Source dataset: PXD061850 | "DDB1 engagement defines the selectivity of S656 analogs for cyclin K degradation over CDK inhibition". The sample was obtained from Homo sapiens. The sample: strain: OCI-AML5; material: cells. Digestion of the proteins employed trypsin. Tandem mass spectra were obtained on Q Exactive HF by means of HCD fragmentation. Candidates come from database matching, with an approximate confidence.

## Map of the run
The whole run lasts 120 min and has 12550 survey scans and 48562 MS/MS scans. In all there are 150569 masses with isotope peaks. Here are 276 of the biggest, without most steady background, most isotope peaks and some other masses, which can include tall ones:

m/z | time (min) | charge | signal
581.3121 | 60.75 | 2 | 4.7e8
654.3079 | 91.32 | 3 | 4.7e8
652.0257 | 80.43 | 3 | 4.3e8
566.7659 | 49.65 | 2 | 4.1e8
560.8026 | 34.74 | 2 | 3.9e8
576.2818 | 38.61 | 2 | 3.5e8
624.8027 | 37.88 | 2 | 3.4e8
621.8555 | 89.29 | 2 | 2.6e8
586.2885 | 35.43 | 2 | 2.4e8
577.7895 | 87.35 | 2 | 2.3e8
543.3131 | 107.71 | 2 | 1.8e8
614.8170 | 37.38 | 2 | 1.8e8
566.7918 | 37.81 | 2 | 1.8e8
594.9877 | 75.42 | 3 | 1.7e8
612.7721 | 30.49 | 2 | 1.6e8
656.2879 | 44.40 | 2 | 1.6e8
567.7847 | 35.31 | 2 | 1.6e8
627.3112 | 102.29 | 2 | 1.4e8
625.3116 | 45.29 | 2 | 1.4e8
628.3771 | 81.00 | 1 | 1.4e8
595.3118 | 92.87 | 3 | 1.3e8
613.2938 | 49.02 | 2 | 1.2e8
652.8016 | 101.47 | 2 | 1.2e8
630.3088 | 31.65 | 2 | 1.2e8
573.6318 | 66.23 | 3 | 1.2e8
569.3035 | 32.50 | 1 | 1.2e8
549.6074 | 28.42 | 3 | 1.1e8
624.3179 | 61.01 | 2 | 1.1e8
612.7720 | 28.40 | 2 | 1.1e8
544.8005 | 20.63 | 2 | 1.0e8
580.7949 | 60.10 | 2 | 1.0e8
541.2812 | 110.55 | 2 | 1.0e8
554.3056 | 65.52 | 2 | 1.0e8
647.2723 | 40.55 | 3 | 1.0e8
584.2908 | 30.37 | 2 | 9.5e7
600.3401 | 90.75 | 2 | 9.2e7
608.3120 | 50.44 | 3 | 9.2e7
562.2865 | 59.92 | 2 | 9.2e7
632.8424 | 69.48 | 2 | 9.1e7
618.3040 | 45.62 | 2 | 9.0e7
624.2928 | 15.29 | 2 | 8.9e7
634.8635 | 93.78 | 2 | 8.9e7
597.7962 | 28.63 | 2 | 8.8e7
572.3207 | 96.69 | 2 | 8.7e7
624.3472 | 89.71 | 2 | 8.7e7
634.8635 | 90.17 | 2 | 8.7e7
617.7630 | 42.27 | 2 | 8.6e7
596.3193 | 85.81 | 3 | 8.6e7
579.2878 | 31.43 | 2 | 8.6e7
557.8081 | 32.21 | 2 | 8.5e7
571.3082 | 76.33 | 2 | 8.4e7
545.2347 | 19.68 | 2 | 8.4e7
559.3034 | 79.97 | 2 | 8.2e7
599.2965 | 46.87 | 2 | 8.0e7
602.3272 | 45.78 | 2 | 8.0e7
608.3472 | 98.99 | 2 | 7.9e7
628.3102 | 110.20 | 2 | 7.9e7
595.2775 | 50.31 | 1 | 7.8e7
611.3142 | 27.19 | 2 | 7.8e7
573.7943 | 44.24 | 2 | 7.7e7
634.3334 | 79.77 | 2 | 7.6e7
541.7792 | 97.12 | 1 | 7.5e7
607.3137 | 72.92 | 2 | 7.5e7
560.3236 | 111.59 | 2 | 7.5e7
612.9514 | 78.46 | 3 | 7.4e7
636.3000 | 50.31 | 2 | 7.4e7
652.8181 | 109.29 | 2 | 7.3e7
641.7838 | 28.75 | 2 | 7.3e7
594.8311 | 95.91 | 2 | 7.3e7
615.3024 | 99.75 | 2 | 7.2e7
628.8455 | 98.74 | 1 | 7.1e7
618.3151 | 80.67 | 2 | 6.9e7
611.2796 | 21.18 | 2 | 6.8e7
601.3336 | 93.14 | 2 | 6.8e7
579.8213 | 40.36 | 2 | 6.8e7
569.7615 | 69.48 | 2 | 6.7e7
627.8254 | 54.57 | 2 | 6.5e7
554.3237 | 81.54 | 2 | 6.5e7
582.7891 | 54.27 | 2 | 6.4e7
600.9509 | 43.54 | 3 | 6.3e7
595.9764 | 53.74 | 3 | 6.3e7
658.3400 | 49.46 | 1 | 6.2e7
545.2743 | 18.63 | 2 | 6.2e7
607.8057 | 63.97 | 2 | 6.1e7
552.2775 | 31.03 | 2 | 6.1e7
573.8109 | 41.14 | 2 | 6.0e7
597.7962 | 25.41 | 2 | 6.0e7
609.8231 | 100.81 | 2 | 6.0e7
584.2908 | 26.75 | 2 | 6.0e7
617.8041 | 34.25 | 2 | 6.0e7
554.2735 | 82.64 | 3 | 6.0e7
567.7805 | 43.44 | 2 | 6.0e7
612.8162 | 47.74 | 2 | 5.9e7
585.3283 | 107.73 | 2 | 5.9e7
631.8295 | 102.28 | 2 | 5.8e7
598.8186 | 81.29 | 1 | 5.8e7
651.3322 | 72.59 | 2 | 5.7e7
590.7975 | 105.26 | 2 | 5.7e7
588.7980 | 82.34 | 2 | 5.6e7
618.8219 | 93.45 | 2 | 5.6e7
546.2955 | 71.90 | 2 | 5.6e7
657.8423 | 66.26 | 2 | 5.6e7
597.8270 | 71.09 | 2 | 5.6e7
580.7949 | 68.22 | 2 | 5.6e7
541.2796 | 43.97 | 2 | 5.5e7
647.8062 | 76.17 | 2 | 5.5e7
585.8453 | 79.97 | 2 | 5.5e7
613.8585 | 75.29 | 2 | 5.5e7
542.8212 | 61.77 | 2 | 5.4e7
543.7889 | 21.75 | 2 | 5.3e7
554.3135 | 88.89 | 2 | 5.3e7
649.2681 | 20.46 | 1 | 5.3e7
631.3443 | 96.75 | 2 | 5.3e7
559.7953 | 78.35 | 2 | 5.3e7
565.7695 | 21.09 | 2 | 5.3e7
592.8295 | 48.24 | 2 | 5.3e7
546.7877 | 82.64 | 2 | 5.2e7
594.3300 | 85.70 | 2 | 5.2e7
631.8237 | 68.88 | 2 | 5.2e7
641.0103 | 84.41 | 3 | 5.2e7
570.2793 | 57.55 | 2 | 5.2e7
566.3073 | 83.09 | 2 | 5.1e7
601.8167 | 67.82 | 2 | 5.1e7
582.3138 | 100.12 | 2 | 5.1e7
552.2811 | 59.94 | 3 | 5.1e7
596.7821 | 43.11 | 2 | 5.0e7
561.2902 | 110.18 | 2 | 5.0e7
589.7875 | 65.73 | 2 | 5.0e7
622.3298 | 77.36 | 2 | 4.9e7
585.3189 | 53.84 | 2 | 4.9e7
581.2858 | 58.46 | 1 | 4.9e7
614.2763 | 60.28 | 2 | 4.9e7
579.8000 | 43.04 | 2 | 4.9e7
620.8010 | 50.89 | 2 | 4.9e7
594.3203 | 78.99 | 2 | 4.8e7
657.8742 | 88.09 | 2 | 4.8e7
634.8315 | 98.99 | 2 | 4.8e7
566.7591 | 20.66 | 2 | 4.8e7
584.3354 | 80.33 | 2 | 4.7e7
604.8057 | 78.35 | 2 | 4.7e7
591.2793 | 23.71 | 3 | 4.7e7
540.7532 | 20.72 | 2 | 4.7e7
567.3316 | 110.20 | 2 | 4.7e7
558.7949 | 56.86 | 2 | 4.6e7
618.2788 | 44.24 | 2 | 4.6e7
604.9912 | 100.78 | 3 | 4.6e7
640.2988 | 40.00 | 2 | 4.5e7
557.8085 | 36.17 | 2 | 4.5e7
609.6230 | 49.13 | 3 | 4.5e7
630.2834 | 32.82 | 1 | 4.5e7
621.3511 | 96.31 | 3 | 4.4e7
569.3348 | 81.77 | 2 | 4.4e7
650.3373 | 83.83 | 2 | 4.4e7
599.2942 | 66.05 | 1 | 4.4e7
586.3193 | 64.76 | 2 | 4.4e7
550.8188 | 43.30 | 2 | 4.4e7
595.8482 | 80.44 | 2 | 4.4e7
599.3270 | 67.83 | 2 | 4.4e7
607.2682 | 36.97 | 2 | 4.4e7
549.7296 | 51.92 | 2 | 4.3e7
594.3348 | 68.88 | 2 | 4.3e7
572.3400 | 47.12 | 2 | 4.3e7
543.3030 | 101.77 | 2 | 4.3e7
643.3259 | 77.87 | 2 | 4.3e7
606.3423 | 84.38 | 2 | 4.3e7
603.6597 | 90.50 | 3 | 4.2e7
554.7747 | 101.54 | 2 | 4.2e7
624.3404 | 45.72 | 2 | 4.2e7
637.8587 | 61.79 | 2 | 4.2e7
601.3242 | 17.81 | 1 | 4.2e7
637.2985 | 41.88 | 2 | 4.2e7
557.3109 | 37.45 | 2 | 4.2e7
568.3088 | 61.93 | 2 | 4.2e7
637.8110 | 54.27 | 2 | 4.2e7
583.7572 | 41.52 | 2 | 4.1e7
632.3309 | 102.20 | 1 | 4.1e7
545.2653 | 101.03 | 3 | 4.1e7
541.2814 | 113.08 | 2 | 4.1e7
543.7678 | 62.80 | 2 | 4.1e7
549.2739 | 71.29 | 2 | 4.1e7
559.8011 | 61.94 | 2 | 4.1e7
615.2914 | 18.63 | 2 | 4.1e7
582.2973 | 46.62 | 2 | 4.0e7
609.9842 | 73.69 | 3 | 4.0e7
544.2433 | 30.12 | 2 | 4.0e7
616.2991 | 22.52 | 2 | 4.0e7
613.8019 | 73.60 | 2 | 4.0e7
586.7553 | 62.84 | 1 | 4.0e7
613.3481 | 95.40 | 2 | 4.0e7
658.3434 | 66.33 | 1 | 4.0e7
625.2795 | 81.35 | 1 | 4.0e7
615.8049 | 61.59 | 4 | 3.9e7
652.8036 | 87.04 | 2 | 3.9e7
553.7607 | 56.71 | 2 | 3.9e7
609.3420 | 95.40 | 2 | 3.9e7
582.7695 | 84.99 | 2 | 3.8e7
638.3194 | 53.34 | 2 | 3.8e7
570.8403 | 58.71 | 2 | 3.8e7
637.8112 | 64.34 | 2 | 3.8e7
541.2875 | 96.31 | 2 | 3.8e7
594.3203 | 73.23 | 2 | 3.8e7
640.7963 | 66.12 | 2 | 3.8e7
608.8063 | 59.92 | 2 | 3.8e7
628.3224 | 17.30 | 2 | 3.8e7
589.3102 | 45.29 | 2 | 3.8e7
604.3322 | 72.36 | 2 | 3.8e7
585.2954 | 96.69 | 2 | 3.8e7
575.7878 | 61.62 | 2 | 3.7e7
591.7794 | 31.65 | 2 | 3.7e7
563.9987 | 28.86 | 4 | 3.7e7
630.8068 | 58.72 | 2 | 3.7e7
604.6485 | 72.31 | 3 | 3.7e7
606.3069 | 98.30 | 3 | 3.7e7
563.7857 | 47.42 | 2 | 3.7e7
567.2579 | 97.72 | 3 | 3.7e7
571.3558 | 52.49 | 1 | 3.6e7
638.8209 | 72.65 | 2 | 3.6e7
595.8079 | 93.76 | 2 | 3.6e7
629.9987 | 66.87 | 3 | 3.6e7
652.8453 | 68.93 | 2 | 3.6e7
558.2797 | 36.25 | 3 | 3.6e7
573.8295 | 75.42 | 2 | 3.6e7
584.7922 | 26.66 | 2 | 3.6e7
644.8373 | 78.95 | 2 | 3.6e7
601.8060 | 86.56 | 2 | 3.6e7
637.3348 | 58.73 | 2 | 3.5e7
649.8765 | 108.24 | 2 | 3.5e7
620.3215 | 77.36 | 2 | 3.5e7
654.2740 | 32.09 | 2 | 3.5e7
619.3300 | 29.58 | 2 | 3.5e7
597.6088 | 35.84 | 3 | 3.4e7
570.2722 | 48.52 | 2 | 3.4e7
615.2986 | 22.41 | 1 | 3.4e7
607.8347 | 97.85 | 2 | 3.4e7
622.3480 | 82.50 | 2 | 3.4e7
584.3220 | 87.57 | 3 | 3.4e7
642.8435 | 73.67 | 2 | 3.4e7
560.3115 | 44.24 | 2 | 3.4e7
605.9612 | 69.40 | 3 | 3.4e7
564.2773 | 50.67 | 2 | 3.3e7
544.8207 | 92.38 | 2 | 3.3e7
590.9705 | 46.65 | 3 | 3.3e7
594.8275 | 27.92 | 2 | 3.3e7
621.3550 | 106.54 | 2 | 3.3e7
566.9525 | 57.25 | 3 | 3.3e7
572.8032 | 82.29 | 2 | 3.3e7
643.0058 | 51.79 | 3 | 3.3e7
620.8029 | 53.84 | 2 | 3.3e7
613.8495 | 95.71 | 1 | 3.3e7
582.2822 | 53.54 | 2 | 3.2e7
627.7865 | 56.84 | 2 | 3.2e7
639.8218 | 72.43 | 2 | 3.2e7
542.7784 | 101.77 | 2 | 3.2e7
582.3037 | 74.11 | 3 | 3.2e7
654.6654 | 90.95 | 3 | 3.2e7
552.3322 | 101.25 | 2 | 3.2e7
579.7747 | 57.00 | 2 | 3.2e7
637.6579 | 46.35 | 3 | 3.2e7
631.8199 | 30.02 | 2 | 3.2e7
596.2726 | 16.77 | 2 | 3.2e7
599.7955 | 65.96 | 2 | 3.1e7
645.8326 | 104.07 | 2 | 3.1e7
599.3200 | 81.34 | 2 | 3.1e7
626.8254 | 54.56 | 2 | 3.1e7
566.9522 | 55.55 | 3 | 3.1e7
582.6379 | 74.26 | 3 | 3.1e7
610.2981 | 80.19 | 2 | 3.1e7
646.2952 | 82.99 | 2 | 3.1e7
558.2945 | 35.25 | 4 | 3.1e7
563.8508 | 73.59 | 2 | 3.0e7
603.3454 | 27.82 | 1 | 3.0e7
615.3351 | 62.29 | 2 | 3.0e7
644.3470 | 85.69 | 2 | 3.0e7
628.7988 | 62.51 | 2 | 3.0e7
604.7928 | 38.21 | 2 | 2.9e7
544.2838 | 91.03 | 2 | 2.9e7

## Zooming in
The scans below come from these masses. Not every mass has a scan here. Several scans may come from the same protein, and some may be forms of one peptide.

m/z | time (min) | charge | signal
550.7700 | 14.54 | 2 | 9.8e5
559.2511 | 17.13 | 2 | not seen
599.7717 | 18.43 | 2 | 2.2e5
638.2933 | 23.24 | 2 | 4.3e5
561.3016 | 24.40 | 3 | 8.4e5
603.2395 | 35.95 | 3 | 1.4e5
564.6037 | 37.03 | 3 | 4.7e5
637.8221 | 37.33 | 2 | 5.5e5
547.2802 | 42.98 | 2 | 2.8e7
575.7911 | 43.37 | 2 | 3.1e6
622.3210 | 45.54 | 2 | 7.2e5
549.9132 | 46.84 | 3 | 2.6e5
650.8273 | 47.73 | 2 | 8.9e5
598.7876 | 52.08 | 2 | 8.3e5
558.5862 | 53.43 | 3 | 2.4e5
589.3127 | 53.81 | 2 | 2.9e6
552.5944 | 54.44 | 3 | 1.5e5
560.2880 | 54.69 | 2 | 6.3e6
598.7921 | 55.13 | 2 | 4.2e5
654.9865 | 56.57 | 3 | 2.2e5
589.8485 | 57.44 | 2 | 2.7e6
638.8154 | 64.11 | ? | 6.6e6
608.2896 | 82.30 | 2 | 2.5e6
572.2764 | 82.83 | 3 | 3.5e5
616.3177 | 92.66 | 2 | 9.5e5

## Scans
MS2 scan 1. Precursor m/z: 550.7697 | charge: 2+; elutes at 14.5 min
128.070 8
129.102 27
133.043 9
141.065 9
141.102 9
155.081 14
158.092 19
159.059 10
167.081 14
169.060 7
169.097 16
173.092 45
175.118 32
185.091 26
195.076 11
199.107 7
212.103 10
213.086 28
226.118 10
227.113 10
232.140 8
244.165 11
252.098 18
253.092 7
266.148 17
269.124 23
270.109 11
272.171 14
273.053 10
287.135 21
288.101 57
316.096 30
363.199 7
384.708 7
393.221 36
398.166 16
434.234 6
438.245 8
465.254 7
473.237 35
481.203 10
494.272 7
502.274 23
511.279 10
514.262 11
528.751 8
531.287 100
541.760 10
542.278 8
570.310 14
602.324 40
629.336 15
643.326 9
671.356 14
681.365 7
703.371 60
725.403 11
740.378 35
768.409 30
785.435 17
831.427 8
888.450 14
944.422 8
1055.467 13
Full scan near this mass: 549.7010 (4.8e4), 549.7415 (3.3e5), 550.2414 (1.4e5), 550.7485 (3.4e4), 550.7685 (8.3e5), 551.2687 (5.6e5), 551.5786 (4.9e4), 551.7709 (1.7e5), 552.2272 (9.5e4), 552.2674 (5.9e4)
Explained peaks:
  128.07 a1
  141.10 int. AP-CO
  155.08 int. TA-H2O
  158.09 y1-NH3
  169.10 int. AP
  173.09 int. TA
  175.12 y1
  185.09 a2
  195.08 b2-H2O
  213.09 b2
  252.10 b3-H2O
  266.15 y5^2+
  269.12 int. GQT-H2O
  270.11 b3
  287.14 int. GQT
  363.20 y3
  398.17 b4
  434.23 y4
  473.24 y10^2+
  481.20 b5-H2O
  514.26 y5-NH3
  531.29 y5
  541.76 precursor-H2O^2+
  602.32 y6
  703.37 y7
  831.43 y8
  888.45 y9
Proposed peptides: {"(+26)-EGGQTAPASTR": "high"}

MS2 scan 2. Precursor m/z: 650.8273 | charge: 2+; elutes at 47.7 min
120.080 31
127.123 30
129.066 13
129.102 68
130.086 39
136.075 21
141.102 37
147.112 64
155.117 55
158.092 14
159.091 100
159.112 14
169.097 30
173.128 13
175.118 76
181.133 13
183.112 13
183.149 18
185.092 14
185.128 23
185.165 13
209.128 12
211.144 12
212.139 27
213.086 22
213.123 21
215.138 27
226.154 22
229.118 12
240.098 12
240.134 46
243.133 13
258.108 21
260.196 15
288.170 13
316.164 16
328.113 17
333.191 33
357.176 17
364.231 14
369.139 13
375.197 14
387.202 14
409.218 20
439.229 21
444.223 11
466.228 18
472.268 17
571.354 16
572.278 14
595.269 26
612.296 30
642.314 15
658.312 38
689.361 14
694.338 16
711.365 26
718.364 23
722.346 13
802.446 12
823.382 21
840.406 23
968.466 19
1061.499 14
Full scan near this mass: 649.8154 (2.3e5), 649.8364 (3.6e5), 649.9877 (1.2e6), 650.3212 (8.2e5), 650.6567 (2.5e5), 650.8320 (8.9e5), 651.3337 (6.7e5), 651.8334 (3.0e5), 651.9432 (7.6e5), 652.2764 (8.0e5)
Explained peaks:
  127.12 a1
  129.10 y1-H2O
  130.09 y1-NH3
  147.11 y1
  155.12 b1
  159.09 Imm-W
  209.13 b2-NH3
  226.15 b2
  316.16 y2-NH3
  333.19 y2
  357.18 int. QEV
  444.22 y3-NH3
  466.23 b4-NH3
  572.28 y4-H2O
  595.27 b5-NH3
  612.30 b5
  642.31 precursor-NH3^2+
  689.36 y5
  694.34 b6-NH3
  711.37 b6
  823.38 b7-NH3
  840.41 b7
  968.47 b8
Proposed peptides: {"(+26)-KAEQEVEQWK": "moderate"}

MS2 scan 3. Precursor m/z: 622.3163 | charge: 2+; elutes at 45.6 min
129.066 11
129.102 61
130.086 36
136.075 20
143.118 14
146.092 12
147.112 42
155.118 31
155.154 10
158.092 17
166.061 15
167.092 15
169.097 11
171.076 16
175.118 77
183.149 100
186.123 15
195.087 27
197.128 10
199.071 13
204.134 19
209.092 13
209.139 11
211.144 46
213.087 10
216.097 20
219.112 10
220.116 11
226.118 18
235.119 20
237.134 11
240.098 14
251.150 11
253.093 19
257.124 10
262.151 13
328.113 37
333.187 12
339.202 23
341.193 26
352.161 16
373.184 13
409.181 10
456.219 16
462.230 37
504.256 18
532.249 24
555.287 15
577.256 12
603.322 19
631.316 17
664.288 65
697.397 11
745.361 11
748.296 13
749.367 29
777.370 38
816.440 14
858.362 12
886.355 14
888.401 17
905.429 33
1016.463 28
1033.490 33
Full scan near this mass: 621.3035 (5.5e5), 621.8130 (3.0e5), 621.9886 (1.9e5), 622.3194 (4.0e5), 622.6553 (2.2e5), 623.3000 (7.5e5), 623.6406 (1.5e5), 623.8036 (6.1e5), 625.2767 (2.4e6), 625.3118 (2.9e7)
Explained peaks:
  158.09 y1-NH3
  175.12 y1
  183.15 a2
  211.14 b2
  262.15 y2
  333.19 y3
  339.20 b3
  462.23 y4
  577.26 y5
  664.29 y6
  777.37 y7
  888.40 y8-NH3
  905.43 y8
  1016.46 y9-NH3
  1033.49 y9
Proposed peptides: {"(+26)-LAQQISDEASR": "high"}

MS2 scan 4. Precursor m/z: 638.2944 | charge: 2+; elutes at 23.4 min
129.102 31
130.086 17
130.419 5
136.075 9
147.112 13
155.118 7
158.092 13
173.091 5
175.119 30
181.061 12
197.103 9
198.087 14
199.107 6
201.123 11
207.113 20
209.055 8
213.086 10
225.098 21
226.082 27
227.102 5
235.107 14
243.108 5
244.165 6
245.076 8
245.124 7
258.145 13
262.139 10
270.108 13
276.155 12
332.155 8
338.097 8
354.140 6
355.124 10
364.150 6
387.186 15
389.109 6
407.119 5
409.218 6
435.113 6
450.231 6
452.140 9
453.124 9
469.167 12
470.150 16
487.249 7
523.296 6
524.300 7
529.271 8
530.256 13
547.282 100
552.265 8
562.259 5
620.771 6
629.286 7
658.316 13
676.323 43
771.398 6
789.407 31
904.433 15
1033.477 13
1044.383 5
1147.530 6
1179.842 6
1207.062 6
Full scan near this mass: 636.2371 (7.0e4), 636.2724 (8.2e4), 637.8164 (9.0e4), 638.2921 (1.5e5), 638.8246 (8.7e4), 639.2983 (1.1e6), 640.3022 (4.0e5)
Explained peaks:
  158.09 y1-NH3
  175.12 y1
  199.11 int. PT
  225.10 b2-H2O
  226.08 b2-NH3
  227.10 int. EP
  243.11 b2
  245.08 int. ED
  245.12 y2-NH3
  332.16 y3-NH3
  354.14 b3-H2O
  355.12 b3-NH3
  450.23 y4
  469.17 b4-H2O
  470.15 b4-NH3
  529.27 y5-H2O
  530.26 y5-NH3
  547.28 y5
  629.29 precursor-H2O^2+
  658.32 y6-H2O
  676.32 y6
  771.40 y7-H2O
  789.41 y7
  904.43 y8
  1033.48 y9
  1147.53 y10
Proposed peptides: {"QNEDIEPTSSR": "very high"}

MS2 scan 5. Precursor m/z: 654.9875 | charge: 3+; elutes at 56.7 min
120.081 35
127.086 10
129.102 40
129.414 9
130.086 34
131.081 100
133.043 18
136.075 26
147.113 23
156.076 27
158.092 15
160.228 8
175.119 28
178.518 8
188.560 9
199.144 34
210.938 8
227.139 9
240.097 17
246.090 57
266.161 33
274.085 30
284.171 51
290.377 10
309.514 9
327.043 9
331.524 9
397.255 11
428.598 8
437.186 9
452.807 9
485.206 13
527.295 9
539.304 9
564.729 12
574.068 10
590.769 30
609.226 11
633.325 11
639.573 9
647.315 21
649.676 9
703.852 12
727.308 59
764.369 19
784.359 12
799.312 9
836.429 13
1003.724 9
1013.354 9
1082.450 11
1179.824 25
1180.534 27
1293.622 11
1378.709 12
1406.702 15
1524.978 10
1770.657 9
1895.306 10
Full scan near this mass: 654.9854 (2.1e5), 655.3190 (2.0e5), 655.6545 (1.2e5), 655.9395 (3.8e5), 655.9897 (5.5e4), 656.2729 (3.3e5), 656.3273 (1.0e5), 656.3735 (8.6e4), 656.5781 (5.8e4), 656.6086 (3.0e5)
Explained peaks:
  129.10 y1-H2O
  130.09 y1-NH3
  133.04 Imm-C(cam)
  147.11 y1
  246.09 a2
  266.16 y2-H2O
  274.09 b2
  284.17 y2
  397.26 y3
  564.73 b10^2+
  727.31 b13^2+
  836.43 y15-H2O^2+
Proposed peptides: {"(+26)-SC(cam)GSSSHENRPLDLLHK": "low"}

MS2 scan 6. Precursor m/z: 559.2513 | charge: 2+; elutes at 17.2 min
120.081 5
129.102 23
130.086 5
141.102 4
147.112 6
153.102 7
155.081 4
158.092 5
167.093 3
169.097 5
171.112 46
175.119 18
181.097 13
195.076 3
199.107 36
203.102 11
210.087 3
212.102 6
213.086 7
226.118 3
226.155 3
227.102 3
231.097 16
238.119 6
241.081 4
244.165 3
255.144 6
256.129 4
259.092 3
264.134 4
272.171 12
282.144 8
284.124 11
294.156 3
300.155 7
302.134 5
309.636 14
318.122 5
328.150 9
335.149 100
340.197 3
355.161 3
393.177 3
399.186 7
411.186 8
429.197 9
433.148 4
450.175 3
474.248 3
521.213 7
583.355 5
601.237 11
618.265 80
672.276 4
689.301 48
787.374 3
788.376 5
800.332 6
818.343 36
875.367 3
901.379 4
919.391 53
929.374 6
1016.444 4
Explained peaks:
  141.10 int. AP-CO
  158.09 y1-NH3
  169.10 int. AP
  171.11 a2
  175.12 y1
  181.10 b2-H2O
  199.11 b2
  203.10 int. TE-CO
  213.09 int. TE-H2O
  231.10 int. TE
  282.14 b3-H2O
  284.12 int. PAD
  300.16 b3
  302.13 int. TEA
  309.64 y5^2+
  318.12 y2-NH3
  328.15 int. PTE
  335.15 y2
  355.16 int. APAD
  399.19 int. PTEA
  411.19 b4-H2O
  429.20 b4
  433.15 y3-NH3
  450.18 y3
  521.21 y4
  601.24 y5-NH3
  618.27 y5
  672.28 y6-NH3
  689.30 y6
  800.33 y7-H2O
  818.34 y7
  901.38 y8-H2O
  919.39 y8
  1016.44 y9
Proposed peptides: {"TPTEAPADC(cam)R": "very high"}

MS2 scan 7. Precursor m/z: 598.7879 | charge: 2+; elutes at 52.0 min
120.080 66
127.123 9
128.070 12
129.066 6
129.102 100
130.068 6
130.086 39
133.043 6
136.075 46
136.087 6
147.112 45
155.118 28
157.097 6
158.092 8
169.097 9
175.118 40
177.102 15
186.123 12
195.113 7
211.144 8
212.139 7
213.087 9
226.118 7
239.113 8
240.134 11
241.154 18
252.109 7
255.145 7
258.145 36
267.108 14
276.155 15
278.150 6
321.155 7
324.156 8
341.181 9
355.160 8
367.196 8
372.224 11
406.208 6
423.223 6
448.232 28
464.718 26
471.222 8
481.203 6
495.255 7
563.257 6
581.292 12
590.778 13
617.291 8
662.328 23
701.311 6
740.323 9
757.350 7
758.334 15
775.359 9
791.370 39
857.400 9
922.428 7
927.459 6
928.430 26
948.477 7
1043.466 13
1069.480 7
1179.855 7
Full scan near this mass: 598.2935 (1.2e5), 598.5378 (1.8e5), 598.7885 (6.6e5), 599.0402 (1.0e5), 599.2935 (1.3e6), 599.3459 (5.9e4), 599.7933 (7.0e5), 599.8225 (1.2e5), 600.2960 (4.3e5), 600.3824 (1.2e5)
Explained peaks:
  133.04 Imm-C(cam)
  158.09 y1-NH3
  175.12 y1
  241.15 a2
  406.21 b3
  448.23 y3
  464.72 y7^2+
  481.20 int. HEVD
  563.26 y4
  662.33 y5
  791.37 y6
  928.43 y7
Proposed peptides: {"(+26)-LEHEVDLC(cam)R": "high"}

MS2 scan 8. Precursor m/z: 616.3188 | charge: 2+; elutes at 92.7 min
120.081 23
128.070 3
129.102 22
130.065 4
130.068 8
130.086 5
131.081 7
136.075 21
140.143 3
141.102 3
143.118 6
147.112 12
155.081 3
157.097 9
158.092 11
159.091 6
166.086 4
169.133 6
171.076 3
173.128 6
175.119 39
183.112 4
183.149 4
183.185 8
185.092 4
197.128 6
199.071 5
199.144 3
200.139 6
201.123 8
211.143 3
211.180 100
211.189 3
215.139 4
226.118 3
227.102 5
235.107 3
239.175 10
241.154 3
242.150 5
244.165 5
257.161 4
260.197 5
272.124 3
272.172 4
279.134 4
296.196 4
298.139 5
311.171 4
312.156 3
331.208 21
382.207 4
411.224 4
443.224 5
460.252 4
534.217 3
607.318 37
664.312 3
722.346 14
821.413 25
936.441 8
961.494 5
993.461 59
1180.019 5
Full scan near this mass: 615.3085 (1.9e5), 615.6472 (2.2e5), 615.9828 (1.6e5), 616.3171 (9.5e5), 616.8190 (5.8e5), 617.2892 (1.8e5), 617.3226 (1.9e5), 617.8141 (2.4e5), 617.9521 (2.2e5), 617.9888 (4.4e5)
Explained peaks:
  120.08 Imm-F
  129.10 int. VG-CO
  157.10 int. VG
  158.09 y1-NH3
  175.12 y1
  211.18 a2
  239.18 b2
  257.16 y2-NH3
  272.12 int. VGD
  296.20 b3
  331.21 y3
  411.22 b4
  443.22 y4-NH3
  460.25 y4
  607.32 y5
  722.35 y6
  821.41 y7
  936.44 y8
  993.46 y9
Proposed peptides: {"(+26)-LVGDVDFEGVR": "high"}

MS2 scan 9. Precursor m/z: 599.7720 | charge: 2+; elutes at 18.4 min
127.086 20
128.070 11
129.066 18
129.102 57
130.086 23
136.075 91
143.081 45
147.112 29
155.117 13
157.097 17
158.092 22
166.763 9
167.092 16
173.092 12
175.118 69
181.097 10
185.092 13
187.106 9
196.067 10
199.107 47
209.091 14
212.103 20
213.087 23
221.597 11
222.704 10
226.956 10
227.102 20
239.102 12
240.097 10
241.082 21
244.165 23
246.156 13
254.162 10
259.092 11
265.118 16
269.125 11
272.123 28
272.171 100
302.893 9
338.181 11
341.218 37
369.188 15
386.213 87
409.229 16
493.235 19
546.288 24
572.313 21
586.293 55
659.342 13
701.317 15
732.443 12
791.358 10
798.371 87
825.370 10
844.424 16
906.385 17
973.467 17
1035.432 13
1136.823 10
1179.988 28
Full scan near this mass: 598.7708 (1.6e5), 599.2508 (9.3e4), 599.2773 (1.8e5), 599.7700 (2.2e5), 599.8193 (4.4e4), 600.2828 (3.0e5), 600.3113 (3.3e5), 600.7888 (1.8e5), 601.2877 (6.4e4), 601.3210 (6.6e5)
Explained peaks:
  143.08 b2
  158.09 y1-NH3
  175.12 y1
  212.10 int. PGG
  272.12 b3
  369.19 y4-NH3
  386.21 y4
  586.29 y6
  701.32 y7
  798.37 y8
Proposed peptides: {"AAEEPDAEPGGR": "very high"}

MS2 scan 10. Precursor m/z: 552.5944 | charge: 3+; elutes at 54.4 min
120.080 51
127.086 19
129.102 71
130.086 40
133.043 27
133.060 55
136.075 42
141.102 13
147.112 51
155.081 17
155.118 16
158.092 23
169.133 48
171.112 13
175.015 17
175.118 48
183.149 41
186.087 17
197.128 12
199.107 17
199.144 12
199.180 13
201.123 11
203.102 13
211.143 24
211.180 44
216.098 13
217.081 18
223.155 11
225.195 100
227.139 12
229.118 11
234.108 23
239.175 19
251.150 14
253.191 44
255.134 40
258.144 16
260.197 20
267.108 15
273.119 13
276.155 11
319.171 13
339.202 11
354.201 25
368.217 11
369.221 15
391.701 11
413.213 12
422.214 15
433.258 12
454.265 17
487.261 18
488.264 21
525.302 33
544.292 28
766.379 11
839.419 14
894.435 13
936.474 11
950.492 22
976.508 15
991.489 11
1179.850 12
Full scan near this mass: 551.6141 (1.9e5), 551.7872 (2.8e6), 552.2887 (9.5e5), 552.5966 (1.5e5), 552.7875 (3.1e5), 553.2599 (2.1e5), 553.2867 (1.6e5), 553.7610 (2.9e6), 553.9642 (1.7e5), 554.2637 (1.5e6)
Explained peaks:
  129.10 y1-H2O
  130.09 y1-NH3
  133.04 Imm-C(cam)
  147.11 y1
  211.18 a2
  239.18 b2
  258.14 y2-H2O
  276.16 y2
  319.17 y5-H2O^2+
  354.20 b3
  413.21 y3
Proposed peptides: {"(+26)-VLDANSC(cam)QSELHEK": "low"}

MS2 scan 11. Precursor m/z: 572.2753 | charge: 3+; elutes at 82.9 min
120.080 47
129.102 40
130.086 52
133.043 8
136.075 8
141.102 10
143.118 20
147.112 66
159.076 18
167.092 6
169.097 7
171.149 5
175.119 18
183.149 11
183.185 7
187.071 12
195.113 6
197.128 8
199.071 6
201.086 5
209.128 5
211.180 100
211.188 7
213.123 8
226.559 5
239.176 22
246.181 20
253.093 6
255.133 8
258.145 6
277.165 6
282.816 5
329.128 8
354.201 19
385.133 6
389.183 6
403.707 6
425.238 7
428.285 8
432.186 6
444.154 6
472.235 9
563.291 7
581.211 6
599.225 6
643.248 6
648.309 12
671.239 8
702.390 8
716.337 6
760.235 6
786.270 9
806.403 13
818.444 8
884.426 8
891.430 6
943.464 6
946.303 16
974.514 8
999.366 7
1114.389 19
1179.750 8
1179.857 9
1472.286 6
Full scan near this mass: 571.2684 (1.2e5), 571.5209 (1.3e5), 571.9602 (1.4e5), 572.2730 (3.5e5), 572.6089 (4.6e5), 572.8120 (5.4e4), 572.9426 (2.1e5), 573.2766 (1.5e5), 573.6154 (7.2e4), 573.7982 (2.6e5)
Explained peaks:
  129.10 y1-H2O
  130.09 y1-NH3
  133.04 Imm-C(cam)
  147.11 y1
  211.18 a2
  239.18 b2
  246.18 y2
  354.20 b3
  403.71 y7^2+
  425.24 b4
  472.24 y8^2+
  806.40 y7
  943.46 y8
Proposed peptides: {"(+26)-VLDAESMHDC(cam)VSVVK": "high"}

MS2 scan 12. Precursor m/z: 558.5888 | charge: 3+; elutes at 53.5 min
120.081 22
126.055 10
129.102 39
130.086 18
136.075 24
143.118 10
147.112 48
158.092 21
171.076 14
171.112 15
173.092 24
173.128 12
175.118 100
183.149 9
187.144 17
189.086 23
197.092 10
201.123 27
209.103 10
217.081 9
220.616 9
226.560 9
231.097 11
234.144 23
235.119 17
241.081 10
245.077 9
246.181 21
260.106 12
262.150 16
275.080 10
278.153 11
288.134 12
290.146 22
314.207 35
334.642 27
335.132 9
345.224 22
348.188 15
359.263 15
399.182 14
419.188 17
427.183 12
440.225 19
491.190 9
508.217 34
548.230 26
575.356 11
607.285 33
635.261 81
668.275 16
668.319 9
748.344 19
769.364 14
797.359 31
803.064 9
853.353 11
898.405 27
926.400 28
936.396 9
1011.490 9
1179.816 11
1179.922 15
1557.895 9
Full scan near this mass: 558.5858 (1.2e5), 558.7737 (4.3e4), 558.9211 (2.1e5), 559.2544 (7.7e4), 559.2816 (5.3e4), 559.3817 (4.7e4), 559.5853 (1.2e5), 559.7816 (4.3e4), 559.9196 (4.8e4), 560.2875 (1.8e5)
Explained peaks:
  158.09 y1-NH3
  175.12 y1
  220.62 b3^2+
  290.15 y2
  399.18 b6^2+
  419.19 y3
  440.23 b3
  548.23 y4
  635.26 y5
  668.32 b5
  748.34 y6
  769.36 a6
  797.36 b6
  898.41 a7
  926.40 b7
Proposed peptides: {"(+26)-EQRPMEELSEEDR": "moderate"}

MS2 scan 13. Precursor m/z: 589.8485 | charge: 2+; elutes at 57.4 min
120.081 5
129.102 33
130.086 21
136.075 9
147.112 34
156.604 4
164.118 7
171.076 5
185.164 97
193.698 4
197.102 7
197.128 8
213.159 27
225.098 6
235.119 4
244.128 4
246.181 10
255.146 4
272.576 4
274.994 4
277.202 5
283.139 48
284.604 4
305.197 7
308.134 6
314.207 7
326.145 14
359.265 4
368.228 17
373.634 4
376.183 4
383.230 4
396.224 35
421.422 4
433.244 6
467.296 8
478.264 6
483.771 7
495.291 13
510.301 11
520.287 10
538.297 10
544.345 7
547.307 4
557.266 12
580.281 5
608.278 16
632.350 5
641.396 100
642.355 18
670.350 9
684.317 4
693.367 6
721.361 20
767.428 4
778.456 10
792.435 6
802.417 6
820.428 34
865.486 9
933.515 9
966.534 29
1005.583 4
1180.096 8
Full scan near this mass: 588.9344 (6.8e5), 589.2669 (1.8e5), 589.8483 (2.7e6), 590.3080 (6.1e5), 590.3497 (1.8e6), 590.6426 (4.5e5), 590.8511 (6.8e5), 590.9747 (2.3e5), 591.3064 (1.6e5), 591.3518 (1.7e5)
Explained peaks:
  129.10 y1-H2O
  130.09 y1-NH3
  147.11 y1
  185.16 a2
  197.10 int. SH-CO
  213.16 b2
  225.10 int. SH
  235.12 int. HP
  246.18 y2
  283.14 int. PGQ
  308.13 int. TSH-H2O
  314.21 b3
  326.15 int. TSH
  359.27 y3
  383.23 b4-H2O
  396.22 int. PGQI
  433.24 y8^2+
  483.77 y9^2+
  495.29 int. PGQIV
  510.30 a5
  520.29 b5-H2O
  538.30 b5
  544.35 y5
  641.40 y6
  778.46 y7
  792.44 a8
  802.42 b8-H2O
  820.43 b8
  865.49 y8
  933.52 b9
  966.53 y9
Proposed peptides: {"VITSHPGQIVK": "very high"}

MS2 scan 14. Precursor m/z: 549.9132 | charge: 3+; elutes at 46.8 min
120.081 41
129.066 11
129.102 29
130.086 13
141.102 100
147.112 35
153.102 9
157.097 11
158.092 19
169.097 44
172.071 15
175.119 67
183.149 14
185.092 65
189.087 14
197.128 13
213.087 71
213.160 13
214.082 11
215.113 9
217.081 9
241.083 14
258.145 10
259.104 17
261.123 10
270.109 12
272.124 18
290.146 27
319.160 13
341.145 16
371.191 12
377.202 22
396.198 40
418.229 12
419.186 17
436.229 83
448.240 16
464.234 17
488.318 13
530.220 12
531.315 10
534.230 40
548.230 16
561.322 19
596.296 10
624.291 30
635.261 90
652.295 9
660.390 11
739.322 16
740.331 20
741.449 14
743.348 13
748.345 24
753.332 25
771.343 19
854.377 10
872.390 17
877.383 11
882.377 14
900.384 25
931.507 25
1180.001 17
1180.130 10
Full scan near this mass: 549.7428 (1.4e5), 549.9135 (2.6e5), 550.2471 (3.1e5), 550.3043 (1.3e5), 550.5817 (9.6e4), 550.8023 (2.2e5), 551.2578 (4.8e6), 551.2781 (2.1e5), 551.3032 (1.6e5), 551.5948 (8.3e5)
Explained peaks:
  158.09 y1-NH3
  175.12 y1
  241.08 b2-NH3
  290.15 y2
  396.20 b3-H2O
  419.19 y3
  530.22 y4-H2O
  548.23 y4
  624.29 b5-H2O
  635.26 y5
  743.35 a6
  748.35 y6
  753.33 b6-H2O
  771.34 b6
  872.39 a7
  877.38 y7
  882.38 b7-H2O
  900.38 b7
Proposed peptides: {"EQRPMEELSEEDR": "very high"}

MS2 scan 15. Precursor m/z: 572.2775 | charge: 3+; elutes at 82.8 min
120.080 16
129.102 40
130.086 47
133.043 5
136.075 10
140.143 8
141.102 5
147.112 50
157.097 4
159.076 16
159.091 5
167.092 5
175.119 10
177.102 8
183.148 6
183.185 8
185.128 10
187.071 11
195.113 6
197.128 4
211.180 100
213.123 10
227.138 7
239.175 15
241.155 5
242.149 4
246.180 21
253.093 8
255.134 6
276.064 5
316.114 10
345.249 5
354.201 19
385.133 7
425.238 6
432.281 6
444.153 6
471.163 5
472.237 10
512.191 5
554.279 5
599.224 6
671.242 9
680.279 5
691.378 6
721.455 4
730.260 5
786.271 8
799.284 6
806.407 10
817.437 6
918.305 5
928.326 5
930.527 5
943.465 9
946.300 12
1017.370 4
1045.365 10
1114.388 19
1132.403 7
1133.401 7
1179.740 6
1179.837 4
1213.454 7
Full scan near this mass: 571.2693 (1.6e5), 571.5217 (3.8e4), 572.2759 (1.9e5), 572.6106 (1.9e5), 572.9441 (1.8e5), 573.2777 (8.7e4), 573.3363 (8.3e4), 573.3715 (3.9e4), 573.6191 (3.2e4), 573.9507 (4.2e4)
The same precursor as scan 11 and at about the same time. Recurring here: that scan's b2, b3, b4, y1, y2, y7, y8 and y8^2+.
Explained peaks:
  129.10 y1-H2O
  130.09 y1-NH3
  133.04 Imm-C(cam)
  147.11 y1
  159.08 int. DA-CO
  187.07 int. DA
  211.18 a2
  239.18 b2
  246.18 y2
  253.09 int. HD
  276.06 int. DC(cam)
  316.11 int. DAE
  345.25 y3
  354.20 b3
  425.24 b4
  432.28 y4
  471.16 int. SMHD
  472.24 y8^2+
  512.19 int. HDC(cam)V
  554.28 b5
  691.38 y6
  806.41 y7
  943.47 y8
Proposed peptides: {"(+26)-VLDAESMHDC(cam)VSVVK": "high"}

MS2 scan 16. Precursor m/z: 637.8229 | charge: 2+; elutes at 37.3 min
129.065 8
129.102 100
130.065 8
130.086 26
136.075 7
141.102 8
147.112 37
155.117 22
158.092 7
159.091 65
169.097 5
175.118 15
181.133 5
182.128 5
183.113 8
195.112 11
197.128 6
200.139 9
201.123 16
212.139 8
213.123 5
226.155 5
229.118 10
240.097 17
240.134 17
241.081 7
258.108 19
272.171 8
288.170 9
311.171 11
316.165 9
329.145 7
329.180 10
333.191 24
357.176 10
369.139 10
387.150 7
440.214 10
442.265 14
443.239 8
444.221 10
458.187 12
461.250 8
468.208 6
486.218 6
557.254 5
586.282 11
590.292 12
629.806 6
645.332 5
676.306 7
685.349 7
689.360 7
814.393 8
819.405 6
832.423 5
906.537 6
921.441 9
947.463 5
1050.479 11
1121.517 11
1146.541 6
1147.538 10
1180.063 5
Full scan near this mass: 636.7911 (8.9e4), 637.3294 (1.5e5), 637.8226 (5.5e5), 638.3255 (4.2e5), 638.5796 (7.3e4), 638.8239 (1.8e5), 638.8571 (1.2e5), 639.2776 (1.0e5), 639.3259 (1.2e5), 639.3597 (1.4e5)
Explained peaks:
  129.10 y1-H2O
  130.09 y1-NH3
  147.11 y1
  159.09 Imm-W
  182.13 b2-H2O
  183.11 b2-NH3
  200.14 b2
  311.17 b3-H2O
  316.17 y2-NH3
  329.15 int. AEQ
  329.18 b3
  333.19 y2
  357.18 int. QEV
  369.14 int. EQE-H2O
  387.15 int. EQE
  440.21 b4-NH3
  443.24 y3-H2O
  444.22 y3-NH3
  458.19 int. AEQE
  461.25 y3
  486.22 int. EQEV
  586.28 b5
  590.29 y4
  685.35 b6
  689.36 y5
  814.39 b7
  1146.54 y9
Proposed peptides: {"KAEQEVEQWK": "very high"}

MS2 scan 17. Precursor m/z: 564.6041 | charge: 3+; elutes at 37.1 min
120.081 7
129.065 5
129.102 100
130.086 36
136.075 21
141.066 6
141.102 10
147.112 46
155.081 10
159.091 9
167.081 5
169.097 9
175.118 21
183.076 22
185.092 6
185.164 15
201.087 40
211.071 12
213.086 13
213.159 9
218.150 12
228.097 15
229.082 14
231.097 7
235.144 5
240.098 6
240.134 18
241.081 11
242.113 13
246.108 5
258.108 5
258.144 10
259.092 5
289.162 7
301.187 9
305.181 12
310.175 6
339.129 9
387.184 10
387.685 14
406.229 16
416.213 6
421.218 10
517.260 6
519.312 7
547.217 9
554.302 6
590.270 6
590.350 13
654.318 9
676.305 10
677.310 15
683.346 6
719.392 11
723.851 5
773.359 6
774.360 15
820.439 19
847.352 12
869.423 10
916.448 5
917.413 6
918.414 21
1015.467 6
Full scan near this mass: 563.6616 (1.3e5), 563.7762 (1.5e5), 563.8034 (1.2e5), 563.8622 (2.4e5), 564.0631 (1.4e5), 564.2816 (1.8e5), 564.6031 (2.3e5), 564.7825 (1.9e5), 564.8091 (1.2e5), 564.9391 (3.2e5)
Explained peaks:
  129.10 y1-H2O
  130.09 y1-NH3
  147.11 y1
  201.09 a2
  211.07 b2-H2O
  218.15 y2
  229.08 b2
  305.18 y3
  339.13 b3-H2O
  387.18 int. EEK
  406.23 y4
  519.31 y5
  590.35 y6
  719.39 y7
  723.85 y13-NH3^2+
  820.44 y8
Proposed peptides: {"(+26)-DSQEEEKTEALTSAK": "high"}

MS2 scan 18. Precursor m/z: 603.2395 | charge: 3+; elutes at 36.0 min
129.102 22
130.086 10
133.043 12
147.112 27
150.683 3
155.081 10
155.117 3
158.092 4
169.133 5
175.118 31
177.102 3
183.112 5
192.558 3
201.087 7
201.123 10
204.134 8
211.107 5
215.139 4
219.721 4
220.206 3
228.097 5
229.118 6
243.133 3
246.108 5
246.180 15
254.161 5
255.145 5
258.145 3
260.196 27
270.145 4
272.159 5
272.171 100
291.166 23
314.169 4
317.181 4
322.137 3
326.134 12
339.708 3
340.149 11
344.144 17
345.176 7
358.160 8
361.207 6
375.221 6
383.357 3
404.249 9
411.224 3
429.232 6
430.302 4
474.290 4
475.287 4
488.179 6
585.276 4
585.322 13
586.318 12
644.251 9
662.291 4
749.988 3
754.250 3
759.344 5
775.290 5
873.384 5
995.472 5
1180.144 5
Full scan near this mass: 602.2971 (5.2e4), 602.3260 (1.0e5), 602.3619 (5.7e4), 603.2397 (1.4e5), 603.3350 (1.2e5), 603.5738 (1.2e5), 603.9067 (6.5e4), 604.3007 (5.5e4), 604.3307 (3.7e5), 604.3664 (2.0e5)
Explained peaks:
  133.04 Imm-C(cam)
  155.12 b1
  158.09 y1-NH3
  175.12 y1
  254.16 y2-H2O
  255.15 y2-NH3
  270.15 b2
  272.17 y2
  488.18 int. PGMSD
  644.25 b6
  662.29 y6
  759.34 y7
  775.29 b7
  873.38 y9
Proposed peptides: {"(+26)-KDDGDSMC(cam)GGPGMSDPR": "moderate"}

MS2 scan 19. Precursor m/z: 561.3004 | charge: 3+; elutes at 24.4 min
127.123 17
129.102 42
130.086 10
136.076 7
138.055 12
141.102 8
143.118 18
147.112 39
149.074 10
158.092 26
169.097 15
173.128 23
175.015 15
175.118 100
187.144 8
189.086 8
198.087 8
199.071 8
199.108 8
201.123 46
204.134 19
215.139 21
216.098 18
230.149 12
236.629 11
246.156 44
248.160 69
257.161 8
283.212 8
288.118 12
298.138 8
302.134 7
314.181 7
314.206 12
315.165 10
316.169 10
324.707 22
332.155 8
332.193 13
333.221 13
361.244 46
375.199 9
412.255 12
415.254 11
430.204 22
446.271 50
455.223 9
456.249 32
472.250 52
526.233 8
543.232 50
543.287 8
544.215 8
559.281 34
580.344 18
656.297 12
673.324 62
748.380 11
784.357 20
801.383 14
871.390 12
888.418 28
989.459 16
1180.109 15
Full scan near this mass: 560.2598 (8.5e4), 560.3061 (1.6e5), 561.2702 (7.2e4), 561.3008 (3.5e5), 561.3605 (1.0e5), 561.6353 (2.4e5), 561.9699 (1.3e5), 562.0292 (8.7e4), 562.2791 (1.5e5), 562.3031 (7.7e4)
Explained peaks:
  127.12 a1
  158.09 y1-NH3
  175.12 y1
  236.63 y4^2+
  246.16 y2
  283.21 b2
  298.14 int. EPA
  375.20 y3
  412.26 b3
  455.22 y4-NH3
  472.25 y4
  559.28 y5
  580.34 b5
  656.30 y6-NH3
  673.32 y6
  784.36 y7-NH3
  801.38 y7
  871.39 y8-NH3
  888.42 y8
  989.46 y9
Proposed peptides: {"(+26)-KKEPAITSQNSPEAR": "moderate"}

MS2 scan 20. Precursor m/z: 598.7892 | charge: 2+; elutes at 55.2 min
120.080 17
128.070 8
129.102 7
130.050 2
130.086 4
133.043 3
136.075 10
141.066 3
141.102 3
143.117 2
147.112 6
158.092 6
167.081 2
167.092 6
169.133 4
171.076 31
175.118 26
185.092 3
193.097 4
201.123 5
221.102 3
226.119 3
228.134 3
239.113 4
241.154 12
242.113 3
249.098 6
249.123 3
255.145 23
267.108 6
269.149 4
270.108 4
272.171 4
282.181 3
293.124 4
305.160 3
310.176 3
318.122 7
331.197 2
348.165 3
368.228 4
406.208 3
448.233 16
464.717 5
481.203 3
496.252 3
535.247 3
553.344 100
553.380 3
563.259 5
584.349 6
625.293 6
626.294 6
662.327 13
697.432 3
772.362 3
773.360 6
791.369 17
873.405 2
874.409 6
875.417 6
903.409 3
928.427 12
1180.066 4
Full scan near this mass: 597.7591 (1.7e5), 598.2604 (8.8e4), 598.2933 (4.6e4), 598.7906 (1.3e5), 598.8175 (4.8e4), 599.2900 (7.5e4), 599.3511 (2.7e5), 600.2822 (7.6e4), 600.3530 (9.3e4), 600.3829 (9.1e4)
Same precursor as scan 7, but 3 min later. The peaks in common include that scan's b3, y1, y3, y4, y5, y6, y7 and y7^2+.
Explained peaks:
  133.04 Imm-C(cam)
  158.09 y1-NH3
  175.12 y1
  241.15 a2
  269.15 b2
  318.12 y2-NH3
  406.21 b3
  448.23 y3
  464.72 y7^2+
  481.20 int. HEVD
  535.25 b4
  563.26 y4
  662.33 y5
  773.36 y6-H2O
  791.37 y6
  928.43 y7
Proposed peptides: {"(+26)-LEHEVDLC(cam)R": "high"}

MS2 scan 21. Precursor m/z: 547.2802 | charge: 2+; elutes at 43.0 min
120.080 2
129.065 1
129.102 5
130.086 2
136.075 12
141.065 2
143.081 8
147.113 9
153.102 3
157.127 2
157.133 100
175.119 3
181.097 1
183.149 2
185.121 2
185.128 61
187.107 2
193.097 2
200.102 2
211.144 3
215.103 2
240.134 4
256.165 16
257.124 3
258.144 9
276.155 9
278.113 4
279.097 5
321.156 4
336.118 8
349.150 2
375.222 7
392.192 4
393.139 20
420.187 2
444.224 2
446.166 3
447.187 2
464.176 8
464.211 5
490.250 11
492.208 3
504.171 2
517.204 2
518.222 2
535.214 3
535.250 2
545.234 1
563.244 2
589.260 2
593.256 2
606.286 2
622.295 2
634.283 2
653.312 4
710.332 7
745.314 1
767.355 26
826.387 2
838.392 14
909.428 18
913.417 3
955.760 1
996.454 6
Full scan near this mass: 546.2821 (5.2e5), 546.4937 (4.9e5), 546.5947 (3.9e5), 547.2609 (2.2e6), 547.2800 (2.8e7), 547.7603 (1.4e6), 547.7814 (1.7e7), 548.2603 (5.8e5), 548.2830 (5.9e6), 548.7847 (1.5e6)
Explained peaks:
  129.07 int. AG
  129.10 y1-H2O
  130.09 y1-NH3
  136.08 Imm-Y
  143.08 int. AA
  147.11 y1
  157.13 a2
  185.13 b2
  187.11 int. DV-CO
  200.10 int. AAG
  215.10 int. DV
  256.17 b3
  257.12 int. AAGG
  258.14 y2-H2O
  276.16 y2
  278.11 int. GGY
  279.10 int. YD
  336.12 int. GYD
  349.15 int. AGGY
  375.22 y3
  393.14 int. GGYD
  490.25 y4
  653.31 y5
  710.33 y6
  767.36 y7
  838.39 y8
  909.43 y9
Proposed peptides: {"ALAAGGYDVEK": "very high"}

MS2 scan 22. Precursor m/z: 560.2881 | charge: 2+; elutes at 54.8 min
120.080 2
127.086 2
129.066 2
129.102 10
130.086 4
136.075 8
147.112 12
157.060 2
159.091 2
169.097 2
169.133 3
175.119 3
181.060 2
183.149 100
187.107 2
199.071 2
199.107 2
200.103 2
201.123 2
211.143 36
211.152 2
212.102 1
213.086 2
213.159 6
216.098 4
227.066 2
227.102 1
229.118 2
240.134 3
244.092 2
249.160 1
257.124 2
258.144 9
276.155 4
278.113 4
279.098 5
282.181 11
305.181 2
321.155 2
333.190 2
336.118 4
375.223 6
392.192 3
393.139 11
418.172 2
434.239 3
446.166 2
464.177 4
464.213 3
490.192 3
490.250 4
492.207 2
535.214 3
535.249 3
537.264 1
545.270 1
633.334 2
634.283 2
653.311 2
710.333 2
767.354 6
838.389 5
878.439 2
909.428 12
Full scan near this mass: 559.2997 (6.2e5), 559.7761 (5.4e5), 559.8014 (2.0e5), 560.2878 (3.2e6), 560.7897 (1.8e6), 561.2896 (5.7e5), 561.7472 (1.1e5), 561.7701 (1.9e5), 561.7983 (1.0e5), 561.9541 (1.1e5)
Compared with scan 21, the neutral mass is about 26.02 Da heavier. Recurring here: that scan's y2, y3, y4, y5, y6, y7, y8 and y9. Moved by the same mass: that scan's b2 to 211.14, b3 to 282.18.
Explained peaks:
  129.07 int. AG
  129.10 y1-H2O
  130.09 y1-NH3
  136.08 Imm-Y
  147.11 y1
  183.15 a2
  200.10 int. AAG
  201.12 int. VE-CO
  211.14 b2
  229.12 int. VE
  257.12 int. AAGG
  258.14 y2-H2O
  276.16 y2
  278.11 int. GGY
  279.10 int. YD
  282.18 b3
  336.12 int. GYD
  375.22 y3
  393.14 int. GGYD
  490.25 y4
  653.31 y5
  710.33 y6
  767.35 y7
  838.39 y8
  909.43 y9
Proposed peptides: {"(+26)-ALAAGGYDVEK": "high"}

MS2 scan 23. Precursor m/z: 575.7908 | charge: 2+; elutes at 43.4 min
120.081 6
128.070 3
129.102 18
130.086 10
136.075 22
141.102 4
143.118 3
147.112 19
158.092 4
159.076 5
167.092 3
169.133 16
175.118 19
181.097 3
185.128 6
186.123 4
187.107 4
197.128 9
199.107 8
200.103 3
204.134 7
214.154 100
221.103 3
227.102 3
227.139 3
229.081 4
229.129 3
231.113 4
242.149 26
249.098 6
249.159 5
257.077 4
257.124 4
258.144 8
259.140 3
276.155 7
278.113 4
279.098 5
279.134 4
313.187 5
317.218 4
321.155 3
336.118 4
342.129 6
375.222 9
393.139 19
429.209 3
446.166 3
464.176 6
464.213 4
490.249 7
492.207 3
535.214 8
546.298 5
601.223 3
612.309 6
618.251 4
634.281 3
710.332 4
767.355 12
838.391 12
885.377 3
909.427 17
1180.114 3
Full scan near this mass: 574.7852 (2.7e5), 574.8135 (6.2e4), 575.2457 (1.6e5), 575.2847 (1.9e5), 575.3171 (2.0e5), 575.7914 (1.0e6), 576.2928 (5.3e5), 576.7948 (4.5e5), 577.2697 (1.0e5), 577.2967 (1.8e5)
Compared with scan 21, this peptide measures about 57.02 Da heavier. Recurring here: that scan's y1, y2, y3, y4, y6, y7, y8 and y9. Moved by the same mass: that scan's b2 to 242.15, b3 to 313.19.
Explained peaks:
  129.10 y1-H2O
  130.09 y1-NH3
  136.08 Imm-Y
  147.11 y1
  185.13 int. LA
  200.10 int. AAG
  214.15 a2
  242.15 b2
  257.12 int. AAGG
  258.14 y2-H2O
  276.16 y2
  278.11 int. GGY
  279.10 int. YD
  313.19 b3
  336.12 int. GYD
  375.22 y3
  393.14 int. GGYD
  490.25 y4
  710.33 y6
  767.36 y7
  838.39 y8
  909.43 y9
Proposed peptides: {"(cam)-ALAAGGYDVEK": "moderate"}

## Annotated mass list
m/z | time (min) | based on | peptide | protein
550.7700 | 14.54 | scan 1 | (+26)-EGGQTAPASTR | GSN
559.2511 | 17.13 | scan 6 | TPTEAPADC(cam)R | HUWE1
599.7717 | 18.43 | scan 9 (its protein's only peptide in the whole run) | AAEEPDAEPGGR | TRPM2 (rests on one peptide)
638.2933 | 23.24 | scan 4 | QNEDIEPTSSR | WDR70
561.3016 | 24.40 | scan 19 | (+26)-KKEPAITSQNSPEAR (uncertain) | TCEA1, if the peptide is right
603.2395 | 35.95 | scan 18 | (+26)-KDDGDSMC(cam)GGPGMSDPR (uncertain) | CLASP2, if the peptide is right
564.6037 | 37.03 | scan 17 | (+26)-DSQEEEKTEALTSAK | GSN
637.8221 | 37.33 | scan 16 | KAEQEVEQWK | FMNL1
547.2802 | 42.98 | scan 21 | ALAAGGYDVEK | H1-5
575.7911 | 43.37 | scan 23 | (cam)-ALAAGGYDVEK (uncertain) | H1-5, if the peptide is right
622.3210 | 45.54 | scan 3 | (+26)-LAQQISDEASR | USP9X
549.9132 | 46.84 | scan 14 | EQRPMEELSEEDR | FMNL1
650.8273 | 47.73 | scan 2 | (+26)-KAEQEVEQWK (uncertain) | FMNL1, if the peptide is right
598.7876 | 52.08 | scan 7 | (+26)-LEHEVDLC(cam)R | HUWE1
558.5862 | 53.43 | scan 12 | (+26)-EQRPMEELSEEDR (uncertain) | FMNL1, if the peptide is right
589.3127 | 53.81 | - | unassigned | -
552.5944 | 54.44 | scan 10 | (+26)-VLDANSC(cam)QSELHEK (only a guess) | MARK2, if the peptide is right
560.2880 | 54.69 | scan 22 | (+26)-ALAAGGYDVEK | H1-5
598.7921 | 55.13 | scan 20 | (+26)-LEHEVDLC(cam)R | HUWE1
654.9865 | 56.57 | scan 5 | (+26)-SC(cam)GSSSHENRPLDLLHK (only a guess) | HUWE1, if the peptide is right
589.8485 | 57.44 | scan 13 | VITSHPGQIVK | DNAJA1
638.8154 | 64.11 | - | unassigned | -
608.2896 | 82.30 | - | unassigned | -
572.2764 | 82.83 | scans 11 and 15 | (+26)-VLDAESMHDC(cam)VSVVK | HUWE1
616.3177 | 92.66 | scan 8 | (+26)-LVGDVDFEGVR | MTHFD2

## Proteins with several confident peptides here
- Scans 1 and 17: 2 peptides of Gelsolin (GSN, P06396). These scans cover residues 554-564 and 714-728 of its 782 residues.
- Scans 6, 7, 11, 15 and 20: 3 peptides of E3 ubiquitin-protein ligase HUWE1 (HUWE1, Q7Z6Z7). These scans cover residues 11-20, 460-468 and 2657-2671 of its 4374 residues. Scan 5 may belong here too.
- Scans 14 and 16: 2 peptides of Formin-like protein 1 (FMNL1, O95466). These scans cover residues 771-783 and 999-1008 of its 1100 residues. Scans 2 and 12 may belong here too.